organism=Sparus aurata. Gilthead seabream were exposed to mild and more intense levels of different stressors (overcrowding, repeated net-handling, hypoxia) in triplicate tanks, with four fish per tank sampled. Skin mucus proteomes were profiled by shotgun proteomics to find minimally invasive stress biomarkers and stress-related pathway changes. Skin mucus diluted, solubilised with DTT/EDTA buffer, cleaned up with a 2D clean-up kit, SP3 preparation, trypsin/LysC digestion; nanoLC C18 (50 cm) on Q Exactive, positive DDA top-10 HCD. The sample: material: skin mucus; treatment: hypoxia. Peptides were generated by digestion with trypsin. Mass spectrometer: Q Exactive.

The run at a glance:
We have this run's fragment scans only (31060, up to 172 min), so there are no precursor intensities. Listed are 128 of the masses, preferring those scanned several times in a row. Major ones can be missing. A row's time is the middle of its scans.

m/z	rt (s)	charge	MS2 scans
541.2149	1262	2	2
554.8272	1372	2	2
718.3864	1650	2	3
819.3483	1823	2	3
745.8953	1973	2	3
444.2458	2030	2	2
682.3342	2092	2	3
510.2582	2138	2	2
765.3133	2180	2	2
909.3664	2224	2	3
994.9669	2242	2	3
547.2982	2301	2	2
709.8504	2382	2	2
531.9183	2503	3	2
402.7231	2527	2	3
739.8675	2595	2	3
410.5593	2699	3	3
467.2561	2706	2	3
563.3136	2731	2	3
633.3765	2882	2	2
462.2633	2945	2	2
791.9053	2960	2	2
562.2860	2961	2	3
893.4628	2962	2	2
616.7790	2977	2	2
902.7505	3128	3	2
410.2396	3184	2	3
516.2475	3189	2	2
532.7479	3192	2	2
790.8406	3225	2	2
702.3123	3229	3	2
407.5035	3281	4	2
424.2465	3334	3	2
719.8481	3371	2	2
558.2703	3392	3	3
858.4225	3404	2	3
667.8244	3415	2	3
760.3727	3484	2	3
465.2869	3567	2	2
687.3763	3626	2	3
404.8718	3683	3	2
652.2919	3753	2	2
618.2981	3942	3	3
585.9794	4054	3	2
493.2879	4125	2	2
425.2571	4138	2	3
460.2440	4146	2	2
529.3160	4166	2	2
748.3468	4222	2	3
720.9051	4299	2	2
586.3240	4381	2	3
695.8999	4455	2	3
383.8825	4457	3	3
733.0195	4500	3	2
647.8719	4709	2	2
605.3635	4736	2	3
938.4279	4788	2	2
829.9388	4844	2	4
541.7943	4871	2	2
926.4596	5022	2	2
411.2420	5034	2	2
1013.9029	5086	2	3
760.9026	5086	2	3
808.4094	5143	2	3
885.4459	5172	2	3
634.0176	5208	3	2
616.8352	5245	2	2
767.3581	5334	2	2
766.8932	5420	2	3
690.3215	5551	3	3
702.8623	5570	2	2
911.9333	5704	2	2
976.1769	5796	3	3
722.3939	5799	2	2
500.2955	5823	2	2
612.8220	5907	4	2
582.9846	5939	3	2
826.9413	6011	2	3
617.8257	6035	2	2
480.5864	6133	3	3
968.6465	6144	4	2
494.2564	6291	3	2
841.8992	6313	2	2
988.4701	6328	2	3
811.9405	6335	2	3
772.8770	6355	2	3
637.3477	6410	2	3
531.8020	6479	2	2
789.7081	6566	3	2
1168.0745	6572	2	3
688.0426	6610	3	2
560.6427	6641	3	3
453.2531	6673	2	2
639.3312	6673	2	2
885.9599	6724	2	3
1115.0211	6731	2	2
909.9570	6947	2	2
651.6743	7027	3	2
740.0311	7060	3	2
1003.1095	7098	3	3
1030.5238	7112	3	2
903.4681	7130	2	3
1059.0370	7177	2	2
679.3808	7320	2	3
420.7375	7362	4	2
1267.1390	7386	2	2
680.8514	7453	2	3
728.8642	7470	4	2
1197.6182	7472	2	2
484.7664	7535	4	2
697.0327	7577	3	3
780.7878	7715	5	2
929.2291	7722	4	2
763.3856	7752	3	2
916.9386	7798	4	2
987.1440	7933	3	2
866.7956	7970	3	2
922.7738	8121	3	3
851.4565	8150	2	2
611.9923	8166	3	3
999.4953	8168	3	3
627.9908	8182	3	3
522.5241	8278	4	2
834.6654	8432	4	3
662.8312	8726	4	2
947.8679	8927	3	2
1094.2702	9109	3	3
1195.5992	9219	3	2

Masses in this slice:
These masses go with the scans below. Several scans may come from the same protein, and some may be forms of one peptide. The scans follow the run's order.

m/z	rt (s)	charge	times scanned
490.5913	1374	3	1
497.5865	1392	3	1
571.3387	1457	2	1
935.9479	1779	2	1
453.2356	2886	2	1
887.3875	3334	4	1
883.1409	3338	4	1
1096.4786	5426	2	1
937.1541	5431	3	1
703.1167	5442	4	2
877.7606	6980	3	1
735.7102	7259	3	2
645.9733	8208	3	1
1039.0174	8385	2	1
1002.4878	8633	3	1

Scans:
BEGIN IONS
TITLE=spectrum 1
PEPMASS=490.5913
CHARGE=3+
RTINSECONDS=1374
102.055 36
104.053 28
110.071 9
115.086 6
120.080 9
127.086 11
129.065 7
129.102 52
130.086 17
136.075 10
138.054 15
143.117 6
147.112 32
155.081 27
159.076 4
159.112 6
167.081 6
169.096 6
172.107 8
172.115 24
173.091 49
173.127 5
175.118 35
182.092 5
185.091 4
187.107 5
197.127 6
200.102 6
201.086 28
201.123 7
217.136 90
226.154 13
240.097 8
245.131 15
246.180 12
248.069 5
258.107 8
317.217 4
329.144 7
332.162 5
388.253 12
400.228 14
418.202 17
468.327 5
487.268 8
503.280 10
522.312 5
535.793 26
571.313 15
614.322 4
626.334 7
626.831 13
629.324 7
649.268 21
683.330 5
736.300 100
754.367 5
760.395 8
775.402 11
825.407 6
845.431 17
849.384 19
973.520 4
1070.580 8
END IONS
Sequences that fit: {"AEQAPKDQVDAAVK": "99%"}
Ions assigned: {"129.102": "y1-H2O", "173.091": "a2", "102.055": "imm E", "147.112": "y1", "201.086": "b2", "535.793": "y10++", "845.431": "y8", "130.086": "y1-NH3", "571.313": "y11++", "626.831": "y12-NH3++", "388.253": "y4", "246.180": "y2", "503.280": "y5", "1070.580": "y10", "258.107": "internal DAA", "487.268": "y9++", "329.144": "b3", "626.334": "y12-H2O++", "159.112": "y3++", "683.330": "internal PKDQVD", "973.520": "y9", "317.217": "y3"}

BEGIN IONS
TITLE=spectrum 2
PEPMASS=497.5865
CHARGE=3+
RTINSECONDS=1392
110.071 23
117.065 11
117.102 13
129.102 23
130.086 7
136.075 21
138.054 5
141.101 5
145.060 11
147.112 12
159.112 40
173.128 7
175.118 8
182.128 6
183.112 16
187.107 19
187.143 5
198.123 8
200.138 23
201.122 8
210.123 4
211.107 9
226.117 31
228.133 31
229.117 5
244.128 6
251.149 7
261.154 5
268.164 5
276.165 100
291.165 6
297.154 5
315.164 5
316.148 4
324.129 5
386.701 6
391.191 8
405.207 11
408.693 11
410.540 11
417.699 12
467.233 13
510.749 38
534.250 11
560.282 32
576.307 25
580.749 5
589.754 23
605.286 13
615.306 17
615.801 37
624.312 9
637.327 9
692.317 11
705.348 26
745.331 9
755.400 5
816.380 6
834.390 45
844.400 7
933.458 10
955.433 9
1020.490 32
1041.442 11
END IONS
Sequences that fit: {"GSVQVSVEEGKDTR": "99%"}
Ions assigned: {"276.165": "y2", "834.390": "y7", "159.112": "internal SV-CO", "510.749": "y9++", "615.801": "y11-NH3++", "1020.490": "y9", "560.282": "y10++", "228.133": "internal VQ", "226.117": "b3-H2O", "705.348": "y6", "576.307": "y5", "200.138": "internal VQ-CO", "187.107": "internal SV", "615.306": "y11-H2O++", "467.233": "y8++", "417.699": "y7++", "408.693": "y7-H2O++", "145.060": "b2", "117.065": "a2", "933.458": "y8", "955.433": "b10-NH3", "211.107": "internal VE-H2O", "624.312": "y11++", "201.122": "internal VE-CO", "175.118": "y1", "391.191": "y3", "244.128": "b3", "816.380": "y7-H2O", "229.117": "internal VE", "315.164": "internal SVQ", "297.154": "internal SVQ-H2O", "316.148": "internal SVE"}

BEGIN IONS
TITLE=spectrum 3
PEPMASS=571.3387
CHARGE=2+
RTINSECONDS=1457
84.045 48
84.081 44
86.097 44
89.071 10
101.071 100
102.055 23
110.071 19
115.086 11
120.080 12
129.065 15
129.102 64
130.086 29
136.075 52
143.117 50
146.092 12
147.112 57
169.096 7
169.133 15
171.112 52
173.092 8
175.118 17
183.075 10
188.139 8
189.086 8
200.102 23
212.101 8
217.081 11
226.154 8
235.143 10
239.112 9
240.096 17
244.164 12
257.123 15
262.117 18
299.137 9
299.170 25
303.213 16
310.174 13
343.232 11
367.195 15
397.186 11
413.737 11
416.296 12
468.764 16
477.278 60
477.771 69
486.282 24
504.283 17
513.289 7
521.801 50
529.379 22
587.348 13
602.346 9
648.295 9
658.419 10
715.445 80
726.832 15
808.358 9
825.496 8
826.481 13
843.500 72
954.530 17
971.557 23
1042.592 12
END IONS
Sequences that fit: {"VAQQGELLRK": "99%"}
Ions assigned: {"101.071": "imm Q", "715.445": "y6", "843.500": "y7", "477.771": "y8-NH3++", "129.102": "y1-H2O", "477.278": "y8-H2O++", "147.112": "y1", "171.112": "b2", "143.117": "a2", "521.801": "y9++", "84.045": "imm E-H2O", "84.081": "imm K-NH3", "86.097": "imm L/I", "130.086": "y1-NH3", "299.170": "b3", "486.282": "y8++", "102.055": "imm E", "971.557": "y8", "200.102": "internal AQ", "529.379": "y4", "954.530": "y8-NH3", "303.213": "y2", "257.123": "internal QQ", "826.481": "y7-NH3", "1042.592": "y9", "416.296": "y3", "413.737": "y7-NH3++", "658.419": "y5", "825.496": "y7-H2O", "513.289": "y9-NH3++"}

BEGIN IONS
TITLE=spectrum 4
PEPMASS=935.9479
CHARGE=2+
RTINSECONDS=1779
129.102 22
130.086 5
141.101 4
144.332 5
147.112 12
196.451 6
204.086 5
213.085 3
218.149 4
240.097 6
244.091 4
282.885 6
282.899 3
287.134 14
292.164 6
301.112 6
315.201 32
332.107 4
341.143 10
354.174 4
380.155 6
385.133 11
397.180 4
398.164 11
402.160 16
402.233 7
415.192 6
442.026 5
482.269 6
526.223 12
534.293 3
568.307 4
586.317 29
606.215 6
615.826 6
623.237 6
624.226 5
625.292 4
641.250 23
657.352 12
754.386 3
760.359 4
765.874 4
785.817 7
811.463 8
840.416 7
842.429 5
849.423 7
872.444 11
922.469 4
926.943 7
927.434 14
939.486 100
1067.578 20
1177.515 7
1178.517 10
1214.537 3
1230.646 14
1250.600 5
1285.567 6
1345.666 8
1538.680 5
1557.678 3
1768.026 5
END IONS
Sequences that fit: {"[-17.0265]-QQTGQDYKPGQAPSSPAK": "99%"}
Ions assigned: {"939.486": "y10", "315.201": "y3", "586.317": "y6", "641.250": "b6", "129.102": "y1-H2O", "1067.578": "y11", "402.160": "internal TGQD", "927.434": "precursor-NH3++", "1230.646": "y12", "287.134": "internal QTG", "147.112": "y1", "657.352": "y7", "526.223": "b5", "398.164": "b4", "341.143": "b3", "1345.666": "y13", "402.233": "y4", "926.943": "precursor-H2O++", "415.192": "internal QTGQ", "615.826": "y12++", "292.164": "internal YK", "240.097": "b2", "380.155": "b4-H2O", "623.237": "b6-H2O", "1285.567": "b12", "301.112": "internal GQD", "842.429": "y9", "624.226": "b6-NH3", "130.086": "y1-NH3", "1538.680": "b15-H2O", "244.091": "internal QD", "354.174": "internal PGQA", "765.874": "y15++", "568.307": "y6-H2O", "218.149": "y2", "922.469": "y10-NH3", "534.293": "y11++", "1214.537": "b11"}

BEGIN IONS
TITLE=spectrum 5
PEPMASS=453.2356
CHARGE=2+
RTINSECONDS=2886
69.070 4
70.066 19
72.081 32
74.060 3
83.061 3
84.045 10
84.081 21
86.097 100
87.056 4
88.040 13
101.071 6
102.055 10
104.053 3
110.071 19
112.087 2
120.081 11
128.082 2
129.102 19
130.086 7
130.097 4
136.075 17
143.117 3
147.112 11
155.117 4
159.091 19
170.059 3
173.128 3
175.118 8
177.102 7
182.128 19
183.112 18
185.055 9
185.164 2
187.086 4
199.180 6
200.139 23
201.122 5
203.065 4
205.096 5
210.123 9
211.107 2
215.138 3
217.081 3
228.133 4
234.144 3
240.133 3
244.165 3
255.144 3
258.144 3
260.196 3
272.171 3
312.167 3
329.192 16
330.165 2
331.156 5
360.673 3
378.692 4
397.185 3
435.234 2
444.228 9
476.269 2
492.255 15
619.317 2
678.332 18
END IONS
Sequences that fit: {"QVWYGPR": "99%"}
Ions assigned: {"72.081": "imm V", "200.139": "a2", "159.091": "imm W", "70.066": "imm P", "678.332": "y5", "136.075": "imm Y", "329.192": "y3", "492.255": "y4", "84.045": "imm Q-NH3", "210.123": "b2-H2O", "444.228": "precursor-H2O++", "175.118": "y1", "101.071": "a1", "331.156": "y5-NH3++", "228.133": "b2", "312.167": "y3-NH3", "272.171": "y2", "397.185": "b3-NH3", "255.144": "y2-NH3", "112.087": "imm R-NH3", "211.107": "b2-NH3"}

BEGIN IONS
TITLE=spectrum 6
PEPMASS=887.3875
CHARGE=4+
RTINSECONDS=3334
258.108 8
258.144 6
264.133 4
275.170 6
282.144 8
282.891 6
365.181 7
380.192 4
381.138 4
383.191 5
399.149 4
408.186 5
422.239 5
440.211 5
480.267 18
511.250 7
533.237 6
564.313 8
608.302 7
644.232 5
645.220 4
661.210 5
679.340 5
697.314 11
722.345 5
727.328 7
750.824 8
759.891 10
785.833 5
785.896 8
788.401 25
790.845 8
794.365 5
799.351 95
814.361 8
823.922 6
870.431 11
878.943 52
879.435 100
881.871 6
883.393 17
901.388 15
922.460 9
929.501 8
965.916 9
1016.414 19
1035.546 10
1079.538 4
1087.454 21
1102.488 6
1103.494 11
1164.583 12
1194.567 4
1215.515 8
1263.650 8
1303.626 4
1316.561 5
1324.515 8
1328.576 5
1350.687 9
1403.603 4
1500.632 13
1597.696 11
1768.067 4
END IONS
Sequences that fit: {"QETGMDYKPGM[+15.9949]SPPSSAPAPPSTQADSSSC[+57.0215]PHAR picked at isotope +1": "50%", "QETGMDYKP[+15.9949]GMSPPSSAPAPPSTQADSSSC[+57.0215]PHAR picked at isotope +1": "35%", "QETGM[+15.9949]DYKPGMSPPSSAPAPPSTQADSSSC[+57.0215]PHAR picked at isotope +1": "5%"}
These differ only in where the modification sits.
Ions assigned (first sequence): {"799.351": "y15++", "1087.454": "y10", "1016.414": "y9", "480.267": "y4", "883.393": "y17++", "901.388": "y8", "1500.632": "y14", "1597.696": "y15", "965.916": "b19-H2O++", "750.824": "y14++", "282.144": "internal SPP", "790.845": "y15-NH3++", "258.108": "b2", "814.361": "y7", "1215.515": "y11", "1324.515": "b12-NH3", "511.250": "internal PPSTQ", "727.328": "y6", "881.871": "b17-H2O++", "533.237": "y15+++", "383.191": "internal PPST", "1316.561": "y12", "440.211": "internal PPSSA", "644.232": "b6-H2O", "645.220": "b6-NH3", "1403.603": "y13", "399.149": "b4-NH3", "264.133": "internal SPP-H2O"}

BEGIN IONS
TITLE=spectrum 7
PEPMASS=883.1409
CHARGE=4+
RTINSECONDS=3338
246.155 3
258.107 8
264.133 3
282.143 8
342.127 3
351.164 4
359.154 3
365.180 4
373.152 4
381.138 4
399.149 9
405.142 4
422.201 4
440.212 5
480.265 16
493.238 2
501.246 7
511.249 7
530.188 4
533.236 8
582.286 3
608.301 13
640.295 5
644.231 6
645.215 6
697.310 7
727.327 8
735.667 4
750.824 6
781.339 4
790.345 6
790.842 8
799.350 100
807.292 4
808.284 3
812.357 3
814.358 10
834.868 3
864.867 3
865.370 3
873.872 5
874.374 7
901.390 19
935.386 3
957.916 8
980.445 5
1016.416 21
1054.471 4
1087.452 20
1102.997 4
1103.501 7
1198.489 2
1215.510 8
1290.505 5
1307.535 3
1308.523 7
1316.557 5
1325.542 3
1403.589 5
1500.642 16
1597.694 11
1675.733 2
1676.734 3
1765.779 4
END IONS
Sequences that fit: {"QETGMDYKPGMSPPSSAPAPPSTQADSSSC[+57.0215]PHAR": "99%"}
Ions assigned: {"799.350": "y15++", "1016.416": "y9", "1087.452": "y10", "901.390": "y8", "480.265": "y4", "1500.642": "y14", "1597.694": "y15", "814.358": "y7", "399.149": "b4-NH3", "282.143": "internal SPP", "258.107": "b2", "790.842": "y15-NH3++", "957.916": "b19-H2O++", "727.327": "y6", "1215.510": "y11", "533.236": "y15+++", "1103.501": "y22++ isotope", "874.374": "b17-H2O++ isotope", "1308.523": "b12-NH3", "511.249": "internal PPSTQ", "790.345": "y15-H2O++", "750.824": "y14++", "644.231": "b6-H2O", "645.215": "b6-NH3", "440.212": "internal PPSSA", "873.872": "b17-H2O++", "1403.589": "y13", "640.295": "y5", "1316.557": "y12", "1054.471": "y21++", "405.142": "internal TGMD", "1102.997": "y22++", "1765.779": "y17", "373.152": "internal PGMS", "807.292": "b7-H2O", "530.188": "b5-NH3", "735.667": "y22+++", "1325.542": "b12", "246.155": "y2", "1307.535": "b12-H2O", "935.386": "b8-H2O", "264.133": "internal SPP-H2O", "582.286": "internal PPSTQA", "834.868": "y16++", "808.284": "b7-NH3", "359.154": "b3", "342.127": "b3-NH3", "1198.489": "y11-NH3"}

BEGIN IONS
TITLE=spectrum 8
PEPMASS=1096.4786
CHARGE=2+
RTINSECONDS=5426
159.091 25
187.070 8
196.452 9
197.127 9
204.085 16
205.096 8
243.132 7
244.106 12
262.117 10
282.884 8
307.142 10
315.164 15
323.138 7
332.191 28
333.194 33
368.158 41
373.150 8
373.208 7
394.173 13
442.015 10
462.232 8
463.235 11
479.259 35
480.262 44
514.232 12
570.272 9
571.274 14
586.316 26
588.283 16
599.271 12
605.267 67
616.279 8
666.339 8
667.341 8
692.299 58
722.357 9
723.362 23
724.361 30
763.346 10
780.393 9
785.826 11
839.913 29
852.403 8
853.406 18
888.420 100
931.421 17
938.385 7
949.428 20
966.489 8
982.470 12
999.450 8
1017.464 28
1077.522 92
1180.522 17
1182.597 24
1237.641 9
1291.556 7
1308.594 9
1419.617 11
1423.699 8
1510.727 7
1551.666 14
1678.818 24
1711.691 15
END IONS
Sequences that fit: {"GFYIC[+57.0215]DQQYEPVSPNSC[+57.0215]K": "99%"}
Ions assigned: {"888.420": "y8", "605.267": "y5", "692.299": "y6", "368.158": "b3", "1017.464": "y9", "1180.522": "y10", "1711.691": "y14", "1551.666": "y13", "394.173": "y3", "1419.617": "y12-NH3", "463.235": "b4-H2O", "307.142": "y2", "205.096": "b2", "999.450": "y9-H2O", "1291.556": "y11-NH3"}

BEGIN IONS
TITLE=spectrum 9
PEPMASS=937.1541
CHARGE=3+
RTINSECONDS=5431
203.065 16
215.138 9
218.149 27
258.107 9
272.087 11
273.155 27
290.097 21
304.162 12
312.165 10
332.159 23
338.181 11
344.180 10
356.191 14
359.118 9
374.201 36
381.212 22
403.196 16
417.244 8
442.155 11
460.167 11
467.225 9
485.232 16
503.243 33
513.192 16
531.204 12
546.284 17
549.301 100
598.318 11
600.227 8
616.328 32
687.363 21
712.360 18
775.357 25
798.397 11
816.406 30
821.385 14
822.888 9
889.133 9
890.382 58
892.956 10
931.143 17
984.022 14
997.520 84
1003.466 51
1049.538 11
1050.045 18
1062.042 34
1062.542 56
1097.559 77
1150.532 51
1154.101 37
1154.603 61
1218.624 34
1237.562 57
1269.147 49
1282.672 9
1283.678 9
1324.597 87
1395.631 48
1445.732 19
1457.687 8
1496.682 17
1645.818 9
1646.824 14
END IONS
Sequences that fit: {"SGKTELAEPIAVRPTSETVMYPAYAK": "90%"}
Ions assigned: {"549.301": "y5", "997.520": "y18++", "1097.559": "y20++", "1154.603": "y21++ isotope", "1062.542": "y19++ isotope", "1269.147": "y23++", "1154.101": "y21++", "374.201": "b4", "1218.624": "y22++", "1062.042": "y19++", "503.243": "b5", "616.328": "b6", "816.406": "b8", "273.155": "b3", "218.149": "y2", "332.159": "internal YPA", "381.212": "y3", "687.363": "b7", "1050.045": "b20++ isotope", "712.360": "y6", "931.143": "precursor-H2O+++", "403.196": "internal PAYA", "485.232": "b5-H2O", "356.191": "b4-H2O", "984.022": "b19++", "798.397": "b8-H2O", "1049.538": "b20++", "598.318": "b6-H2O", "344.180": "internal TEL", "889.133": "y24+++", "1457.687": "y13"}
Probable co-eluting peptide: SDSSTASSFLDNDELER [z=2] - b2 203.065, b3 290.097, y2 304.162, y3 417.244, y4 546.284, y6 775.357, y7 890.382, y8 1003.466, y9 1150.532, y10 1237.562, y11 1324.597, y12 1395.631, y13 1496.682

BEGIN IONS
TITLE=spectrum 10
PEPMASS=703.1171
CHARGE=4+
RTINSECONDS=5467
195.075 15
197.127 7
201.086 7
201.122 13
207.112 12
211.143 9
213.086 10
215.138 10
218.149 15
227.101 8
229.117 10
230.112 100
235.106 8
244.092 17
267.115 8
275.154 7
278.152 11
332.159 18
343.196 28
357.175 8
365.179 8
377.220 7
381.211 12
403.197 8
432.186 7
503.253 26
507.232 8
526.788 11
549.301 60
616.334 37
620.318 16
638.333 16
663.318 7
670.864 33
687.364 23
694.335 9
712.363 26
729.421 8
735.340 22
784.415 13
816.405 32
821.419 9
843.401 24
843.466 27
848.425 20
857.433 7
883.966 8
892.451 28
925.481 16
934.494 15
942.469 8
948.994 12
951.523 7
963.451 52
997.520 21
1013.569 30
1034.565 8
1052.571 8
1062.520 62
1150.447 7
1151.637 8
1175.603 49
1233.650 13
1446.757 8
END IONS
Same neutral mass as scan 9, at another charge. Shared peaks include scan 9's b7, b8, y2, y3, y5, y6 and y18++.
Sequences that fit: {"SGKTELAEPIAVRPTSETVMYPAYAK": "99%"}
Ions assigned: {"549.301": "y5", "816.405": "b8", "892.451": "y16++", "712.363": "y6", "843.401": "y7", "687.364": "b7", "997.520": "y18++", "848.425": "y15-NH3++", "332.159": "internal YPA", "925.481": "b18-H2O++", "934.494": "b18++", "218.149": "y2", "201.122": "y2-NH3", "948.994": "y17++", "381.211": "y3", "403.197": "internal PAYA", "942.469": "y8", "883.966": "b17++", "357.175": "b4-NH3", "275.154": "y5++"}

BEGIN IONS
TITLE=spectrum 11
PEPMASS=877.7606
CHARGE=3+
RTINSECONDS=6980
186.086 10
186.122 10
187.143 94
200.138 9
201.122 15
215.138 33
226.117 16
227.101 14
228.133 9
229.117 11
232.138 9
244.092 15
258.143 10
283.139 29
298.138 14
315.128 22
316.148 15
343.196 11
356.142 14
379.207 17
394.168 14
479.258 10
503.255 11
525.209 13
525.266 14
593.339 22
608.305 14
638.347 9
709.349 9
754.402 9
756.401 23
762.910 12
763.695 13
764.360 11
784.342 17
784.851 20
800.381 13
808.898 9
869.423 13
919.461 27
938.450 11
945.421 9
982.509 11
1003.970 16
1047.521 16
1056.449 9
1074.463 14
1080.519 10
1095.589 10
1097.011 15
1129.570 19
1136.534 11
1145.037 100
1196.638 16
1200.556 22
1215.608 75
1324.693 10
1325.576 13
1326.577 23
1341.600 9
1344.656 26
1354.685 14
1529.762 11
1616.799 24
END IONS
Sequences that fit: {"TLQPGQMC[+57.0215]VSGKEPAQYYTLFGR": "99%"}
Ions assigned: {"1145.037": "y20++", "187.143": "a2", "1215.608": "y10", "215.138": "b2", "283.139": "internal QPG", "919.461": "y7", "1344.656": "y11", "1616.799": "y14", "756.401": "y6", "1200.556": "b21++", "593.339": "y5", "379.207": "y3", "226.117": "internal QP", "1003.970": "y17++", "1047.521": "y8", "525.266": "internal YTLF", "298.138": "internal EPA", "608.305": "y10++", "227.101": "internal EP", "763.695": "y20+++", "800.381": "y14-NH3++", "1529.762": "y13", "1136.534": "y20-NH3++", "343.196": "b3", "479.258": "b5-H2O", "186.086": "internal GQ", "258.143": "internal KE", "186.122": "internal GK", "808.898": "y14++", "232.138": "y2"}

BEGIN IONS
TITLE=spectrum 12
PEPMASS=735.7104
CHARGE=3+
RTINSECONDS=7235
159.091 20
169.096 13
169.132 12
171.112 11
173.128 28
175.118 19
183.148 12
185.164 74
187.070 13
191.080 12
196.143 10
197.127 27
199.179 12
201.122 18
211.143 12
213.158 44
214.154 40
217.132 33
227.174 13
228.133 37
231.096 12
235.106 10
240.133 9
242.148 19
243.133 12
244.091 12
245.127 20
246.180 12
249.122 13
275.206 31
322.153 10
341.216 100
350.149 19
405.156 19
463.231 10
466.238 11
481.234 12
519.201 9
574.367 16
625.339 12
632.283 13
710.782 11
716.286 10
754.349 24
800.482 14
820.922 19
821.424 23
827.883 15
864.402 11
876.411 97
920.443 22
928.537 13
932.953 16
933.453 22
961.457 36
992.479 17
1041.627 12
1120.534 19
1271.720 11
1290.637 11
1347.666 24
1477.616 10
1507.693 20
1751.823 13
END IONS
Sequences that fit: {"IVQIPFC[+57.0215]GGIQC[+57.0215]EEWIKK": "99%"}
Ions assigned: {"341.216": "b3", "876.411": "y14++", "185.164": "a2", "213.158": "b2", "214.154": "internal QI-CO", "228.133": "internal VQ", "217.132": "internal PF-CO", "275.206": "y2", "1347.666": "y11", "754.349": "y12++", "933.453": "y15++ isotope", "1507.693": "y12", "245.127": "internal PF", "159.091": "imm W", "242.148": "internal QI", "405.156": "internal PFC[+57.0215]", "1120.534": "y8", "992.479": "y7", "932.953": "y15++", "574.367": "y4", "827.883": "y13++", "632.283": "internal PFC[+57.0215]GGI", "1751.823": "y14", "211.143": "internal IP", "183.148": "internal IP-CO", "1290.637": "y10", "171.112": "internal GI", "519.201": "internal PFC[+57.0215]GG"}

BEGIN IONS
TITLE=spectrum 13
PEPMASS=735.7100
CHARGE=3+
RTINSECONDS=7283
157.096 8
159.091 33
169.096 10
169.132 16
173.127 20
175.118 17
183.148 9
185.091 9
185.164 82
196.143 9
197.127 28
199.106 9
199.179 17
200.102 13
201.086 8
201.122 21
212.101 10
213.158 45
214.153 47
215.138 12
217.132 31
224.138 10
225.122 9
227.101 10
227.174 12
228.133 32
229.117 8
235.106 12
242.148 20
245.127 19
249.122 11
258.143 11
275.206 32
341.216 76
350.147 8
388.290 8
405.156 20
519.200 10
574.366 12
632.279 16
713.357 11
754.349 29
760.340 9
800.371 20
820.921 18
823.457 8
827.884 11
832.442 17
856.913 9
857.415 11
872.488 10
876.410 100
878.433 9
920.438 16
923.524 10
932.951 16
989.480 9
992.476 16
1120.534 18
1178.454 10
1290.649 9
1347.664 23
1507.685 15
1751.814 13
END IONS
Same precursor as scan 12. The peaks in common include scan 12's y10, y11, y12, y12++, y13++, y14, y14++ and y15++.
Sequences that fit: {"IVQIPFC[+57.0215]GGIQC[+57.0215]EEWIKK": "99%"}
Ions assigned: {"876.410": "y14++", "185.164": "a2", "341.216": "b3", "214.153": "internal QI-CO", "213.158": "b2", "159.091": "imm W", "228.133": "internal VQ", "275.206": "y2", "217.132": "internal PF-CO", "754.349": "y12++", "1347.664": "y11", "242.148": "internal QI", "405.156": "internal PFC[+57.0215]", "245.127": "internal PF", "1120.534": "y8", "832.442": "y6", "992.476": "y7", "932.951": "y15++", "632.279": "internal PFC[+57.0215]GGI", "1507.685": "y12", "1751.814": "y14", "574.366": "y4", "827.884": "y13++", "519.200": "internal PFC[+57.0215]GG", "1290.649": "y10", "388.290": "y3"}

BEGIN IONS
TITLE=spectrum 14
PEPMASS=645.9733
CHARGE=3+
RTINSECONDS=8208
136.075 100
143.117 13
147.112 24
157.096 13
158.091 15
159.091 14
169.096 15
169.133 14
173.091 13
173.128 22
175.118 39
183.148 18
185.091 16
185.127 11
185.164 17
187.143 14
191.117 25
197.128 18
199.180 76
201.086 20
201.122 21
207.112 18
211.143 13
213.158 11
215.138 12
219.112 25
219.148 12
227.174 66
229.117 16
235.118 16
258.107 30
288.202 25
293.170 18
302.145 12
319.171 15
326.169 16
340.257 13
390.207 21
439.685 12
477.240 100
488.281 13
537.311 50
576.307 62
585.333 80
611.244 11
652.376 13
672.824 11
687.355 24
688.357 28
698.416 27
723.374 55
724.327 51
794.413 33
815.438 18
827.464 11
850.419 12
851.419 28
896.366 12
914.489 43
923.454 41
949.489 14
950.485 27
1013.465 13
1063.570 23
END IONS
Sequences that fit: {"FAGGDYTTTVEAFVSASGR": "99%"}
Ions assigned: {"477.240": "y5", "136.075": "imm Y", "576.307": "y6", "723.374": "y7", "923.454": "y9", "175.118": "y1", "794.413": "y8", "191.117": "a2", "219.112": "b2", "390.207": "y4", "158.091": "y1-NH3", "319.171": "y3", "896.366": "b9-H2O", "302.145": "y3-NH3", "611.244": "b6"}

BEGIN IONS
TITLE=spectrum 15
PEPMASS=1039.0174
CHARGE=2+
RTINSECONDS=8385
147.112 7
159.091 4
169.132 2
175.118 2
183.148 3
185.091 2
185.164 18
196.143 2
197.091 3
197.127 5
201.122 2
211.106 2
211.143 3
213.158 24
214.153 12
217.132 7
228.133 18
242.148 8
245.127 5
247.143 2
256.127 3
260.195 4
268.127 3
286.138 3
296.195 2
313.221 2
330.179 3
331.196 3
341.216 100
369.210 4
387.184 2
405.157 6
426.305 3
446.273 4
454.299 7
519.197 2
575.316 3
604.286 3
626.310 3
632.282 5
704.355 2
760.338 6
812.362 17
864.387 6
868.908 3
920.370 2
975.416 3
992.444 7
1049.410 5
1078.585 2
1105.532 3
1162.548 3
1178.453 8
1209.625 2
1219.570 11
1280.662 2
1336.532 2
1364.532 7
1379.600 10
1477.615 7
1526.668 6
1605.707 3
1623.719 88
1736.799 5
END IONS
Compared with scan 13, this peptide measures about 128.09 Da lighter. Recurring here: scan 13's b2 and b3. Shifted by that mass: scan 13's y3 to 260.195 (y2 here), y4 to 446.273 (y3 here), y6 to 704.355 (y5 here), y7 to 864.387 (y6 here), y8 to 992.444 (y7 here).
Sequences that fit: {"IVQIPFC[+57.0215]GGIQC[+57.0215]EEWIK": "99%"}
Ions assigned: {"341.216": "b3", "1623.719": "y13", "213.158": "b2", "185.164": "a2", "228.133": "internal VQ", "812.362": "y13++", "214.153": "internal QI-CO", "1219.570": "y10", "1379.600": "y11", "242.148": "internal QI", "992.444": "y7", "454.299": "b4", "147.112": "y1", "217.132": "internal PF-CO", "864.387": "y6", "1526.668": "y12", "405.157": "internal PFC[+57.0215]", "632.282": "internal PFC[+57.0215]GGI", "1736.799": "y14", "245.127": "internal PF", "159.091": "imm W", "260.195": "y2", "446.273": "y3", "975.416": "y7-NH3", "575.316": "y4", "1162.548": "y9", "183.148": "internal IP-CO", "1605.707": "y13-H2O", "426.305": "a4", "211.143": "internal IP", "868.908": "y14++", "1105.532": "y8", "313.221": "a3", "704.355": "y5", "519.197": "internal PFC[+57.0215]GG"}

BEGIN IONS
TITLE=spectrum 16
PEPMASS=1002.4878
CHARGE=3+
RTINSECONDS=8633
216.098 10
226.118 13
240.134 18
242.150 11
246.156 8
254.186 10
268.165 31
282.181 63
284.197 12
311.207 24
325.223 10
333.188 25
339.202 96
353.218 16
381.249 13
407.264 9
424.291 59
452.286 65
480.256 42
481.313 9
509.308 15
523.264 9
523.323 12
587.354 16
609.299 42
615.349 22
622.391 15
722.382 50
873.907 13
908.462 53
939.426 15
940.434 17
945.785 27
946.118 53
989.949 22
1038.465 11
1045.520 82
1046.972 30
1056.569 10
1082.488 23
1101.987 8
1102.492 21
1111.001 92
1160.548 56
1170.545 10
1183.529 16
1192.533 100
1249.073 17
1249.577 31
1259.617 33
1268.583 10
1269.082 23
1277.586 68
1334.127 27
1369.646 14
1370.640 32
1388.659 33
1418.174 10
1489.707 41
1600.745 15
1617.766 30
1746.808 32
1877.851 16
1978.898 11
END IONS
Sequences that fit: {"VAPALGLYGANTMEQTEVDHWLEFSAR": "99%"}
Ions assigned: {"1192.533": "y20++", "339.202": "b4", "1111.001": "y19++", "1045.520": "y8", "1277.586": "y22++", "452.286": "b5", "282.181": "internal PAL", "424.291": "a5", "1160.548": "y9", "946.118": "y25+++ isotope", "908.462": "y7", "722.382": "y6", "609.299": "y5", "480.256": "y4", "1489.707": "y12", "1259.617": "y10", "1388.659": "y11", "1370.640": "y11-H2O", "1249.577": "y21++ isotope", "268.165": "b3", "1046.972": "y17++", "1334.127": "y23++", "945.785": "y25+++", "333.188": "y3", "311.207": "a4", "1082.488": "y18++", "1269.082": "y22-NH3++", "615.349": "internal PALGLY", "989.949": "y16++", "1102.492": "y19-NH3++", "240.134": "internal APA", "1249.073": "y21++", "1877.851": "y15", "1183.529": "y20-H2O++", "353.218": "internal APAL", "939.426": "y15++", "622.391": "b7", "509.308": "b6", "1369.646": "y24++", "873.907": "y14++", "284.197": "internal LGL", "242.150": "internal ALG", "1978.898": "y16", "1038.465": "y17-NH3++", "1418.174": "y25++", "1268.583": "y22-H2O++", "216.098": "internal NT", "523.264": "y8++", "481.313": "a6", "246.156": "y2", "1101.987": "y19-H2O++"}

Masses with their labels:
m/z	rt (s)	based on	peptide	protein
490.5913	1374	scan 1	AEQAPKDQVDAAVK	a variant or close relative of EPRS1
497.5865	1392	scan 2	GSVQVSVEEGKDTR	EPRS1
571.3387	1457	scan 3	VAQQGELLRK	EPRS1
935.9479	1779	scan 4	[-17.0265]-QQTGQDYKPGQAPSSPAK	EPRS1
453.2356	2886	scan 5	QVWYGPR	EPRS1
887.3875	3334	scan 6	QETGMDYKPGM[+15.9949]SPPSSAPAPPSTQADSSSC[+57.0215]PHAR picked at isotope +1 (site uncertain)	EPRS1
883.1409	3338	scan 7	QETGMDYKPGMSPPSSAPAPPSTQADSSSC[+57.0215]PHAR	EPRS1
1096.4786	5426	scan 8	GFYIC[+57.0215]DQQYEPVSPNSC[+57.0215]K	EPRS1
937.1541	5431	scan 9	SGKTELAEPIAVRPTSETVMYPAYAK	EPRS1
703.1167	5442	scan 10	SGKTELAEPIAVRPTSETVMYPAYAK	EPRS1
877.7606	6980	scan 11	TLQPGQMC[+57.0215]VSGKEPAQYYTLFGR	EPRS1
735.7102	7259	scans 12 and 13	IVQIPFC[+57.0215]GGIQC[+57.0215]EEWIKK	EPRS1
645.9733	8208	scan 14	FAGGDYTTTVEAFVSASGR	EPRS1
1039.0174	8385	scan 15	IVQIPFC[+57.0215]GGIQC[+57.0215]EEWIK	EPRS1
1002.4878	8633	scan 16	VAPALGLYGANTMEQTEVDHWLEFSAR	EPRS1

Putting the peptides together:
- Scans 1, 2, 3, 4, 5, 6, 7, 8, 9, 10, 11, 12, 13, 14, 15 and 16: 13 peptides of Bifunctional glutamate/proline--tRNA ligase (EPRS1, A0A671YUF6) or of its close relatives.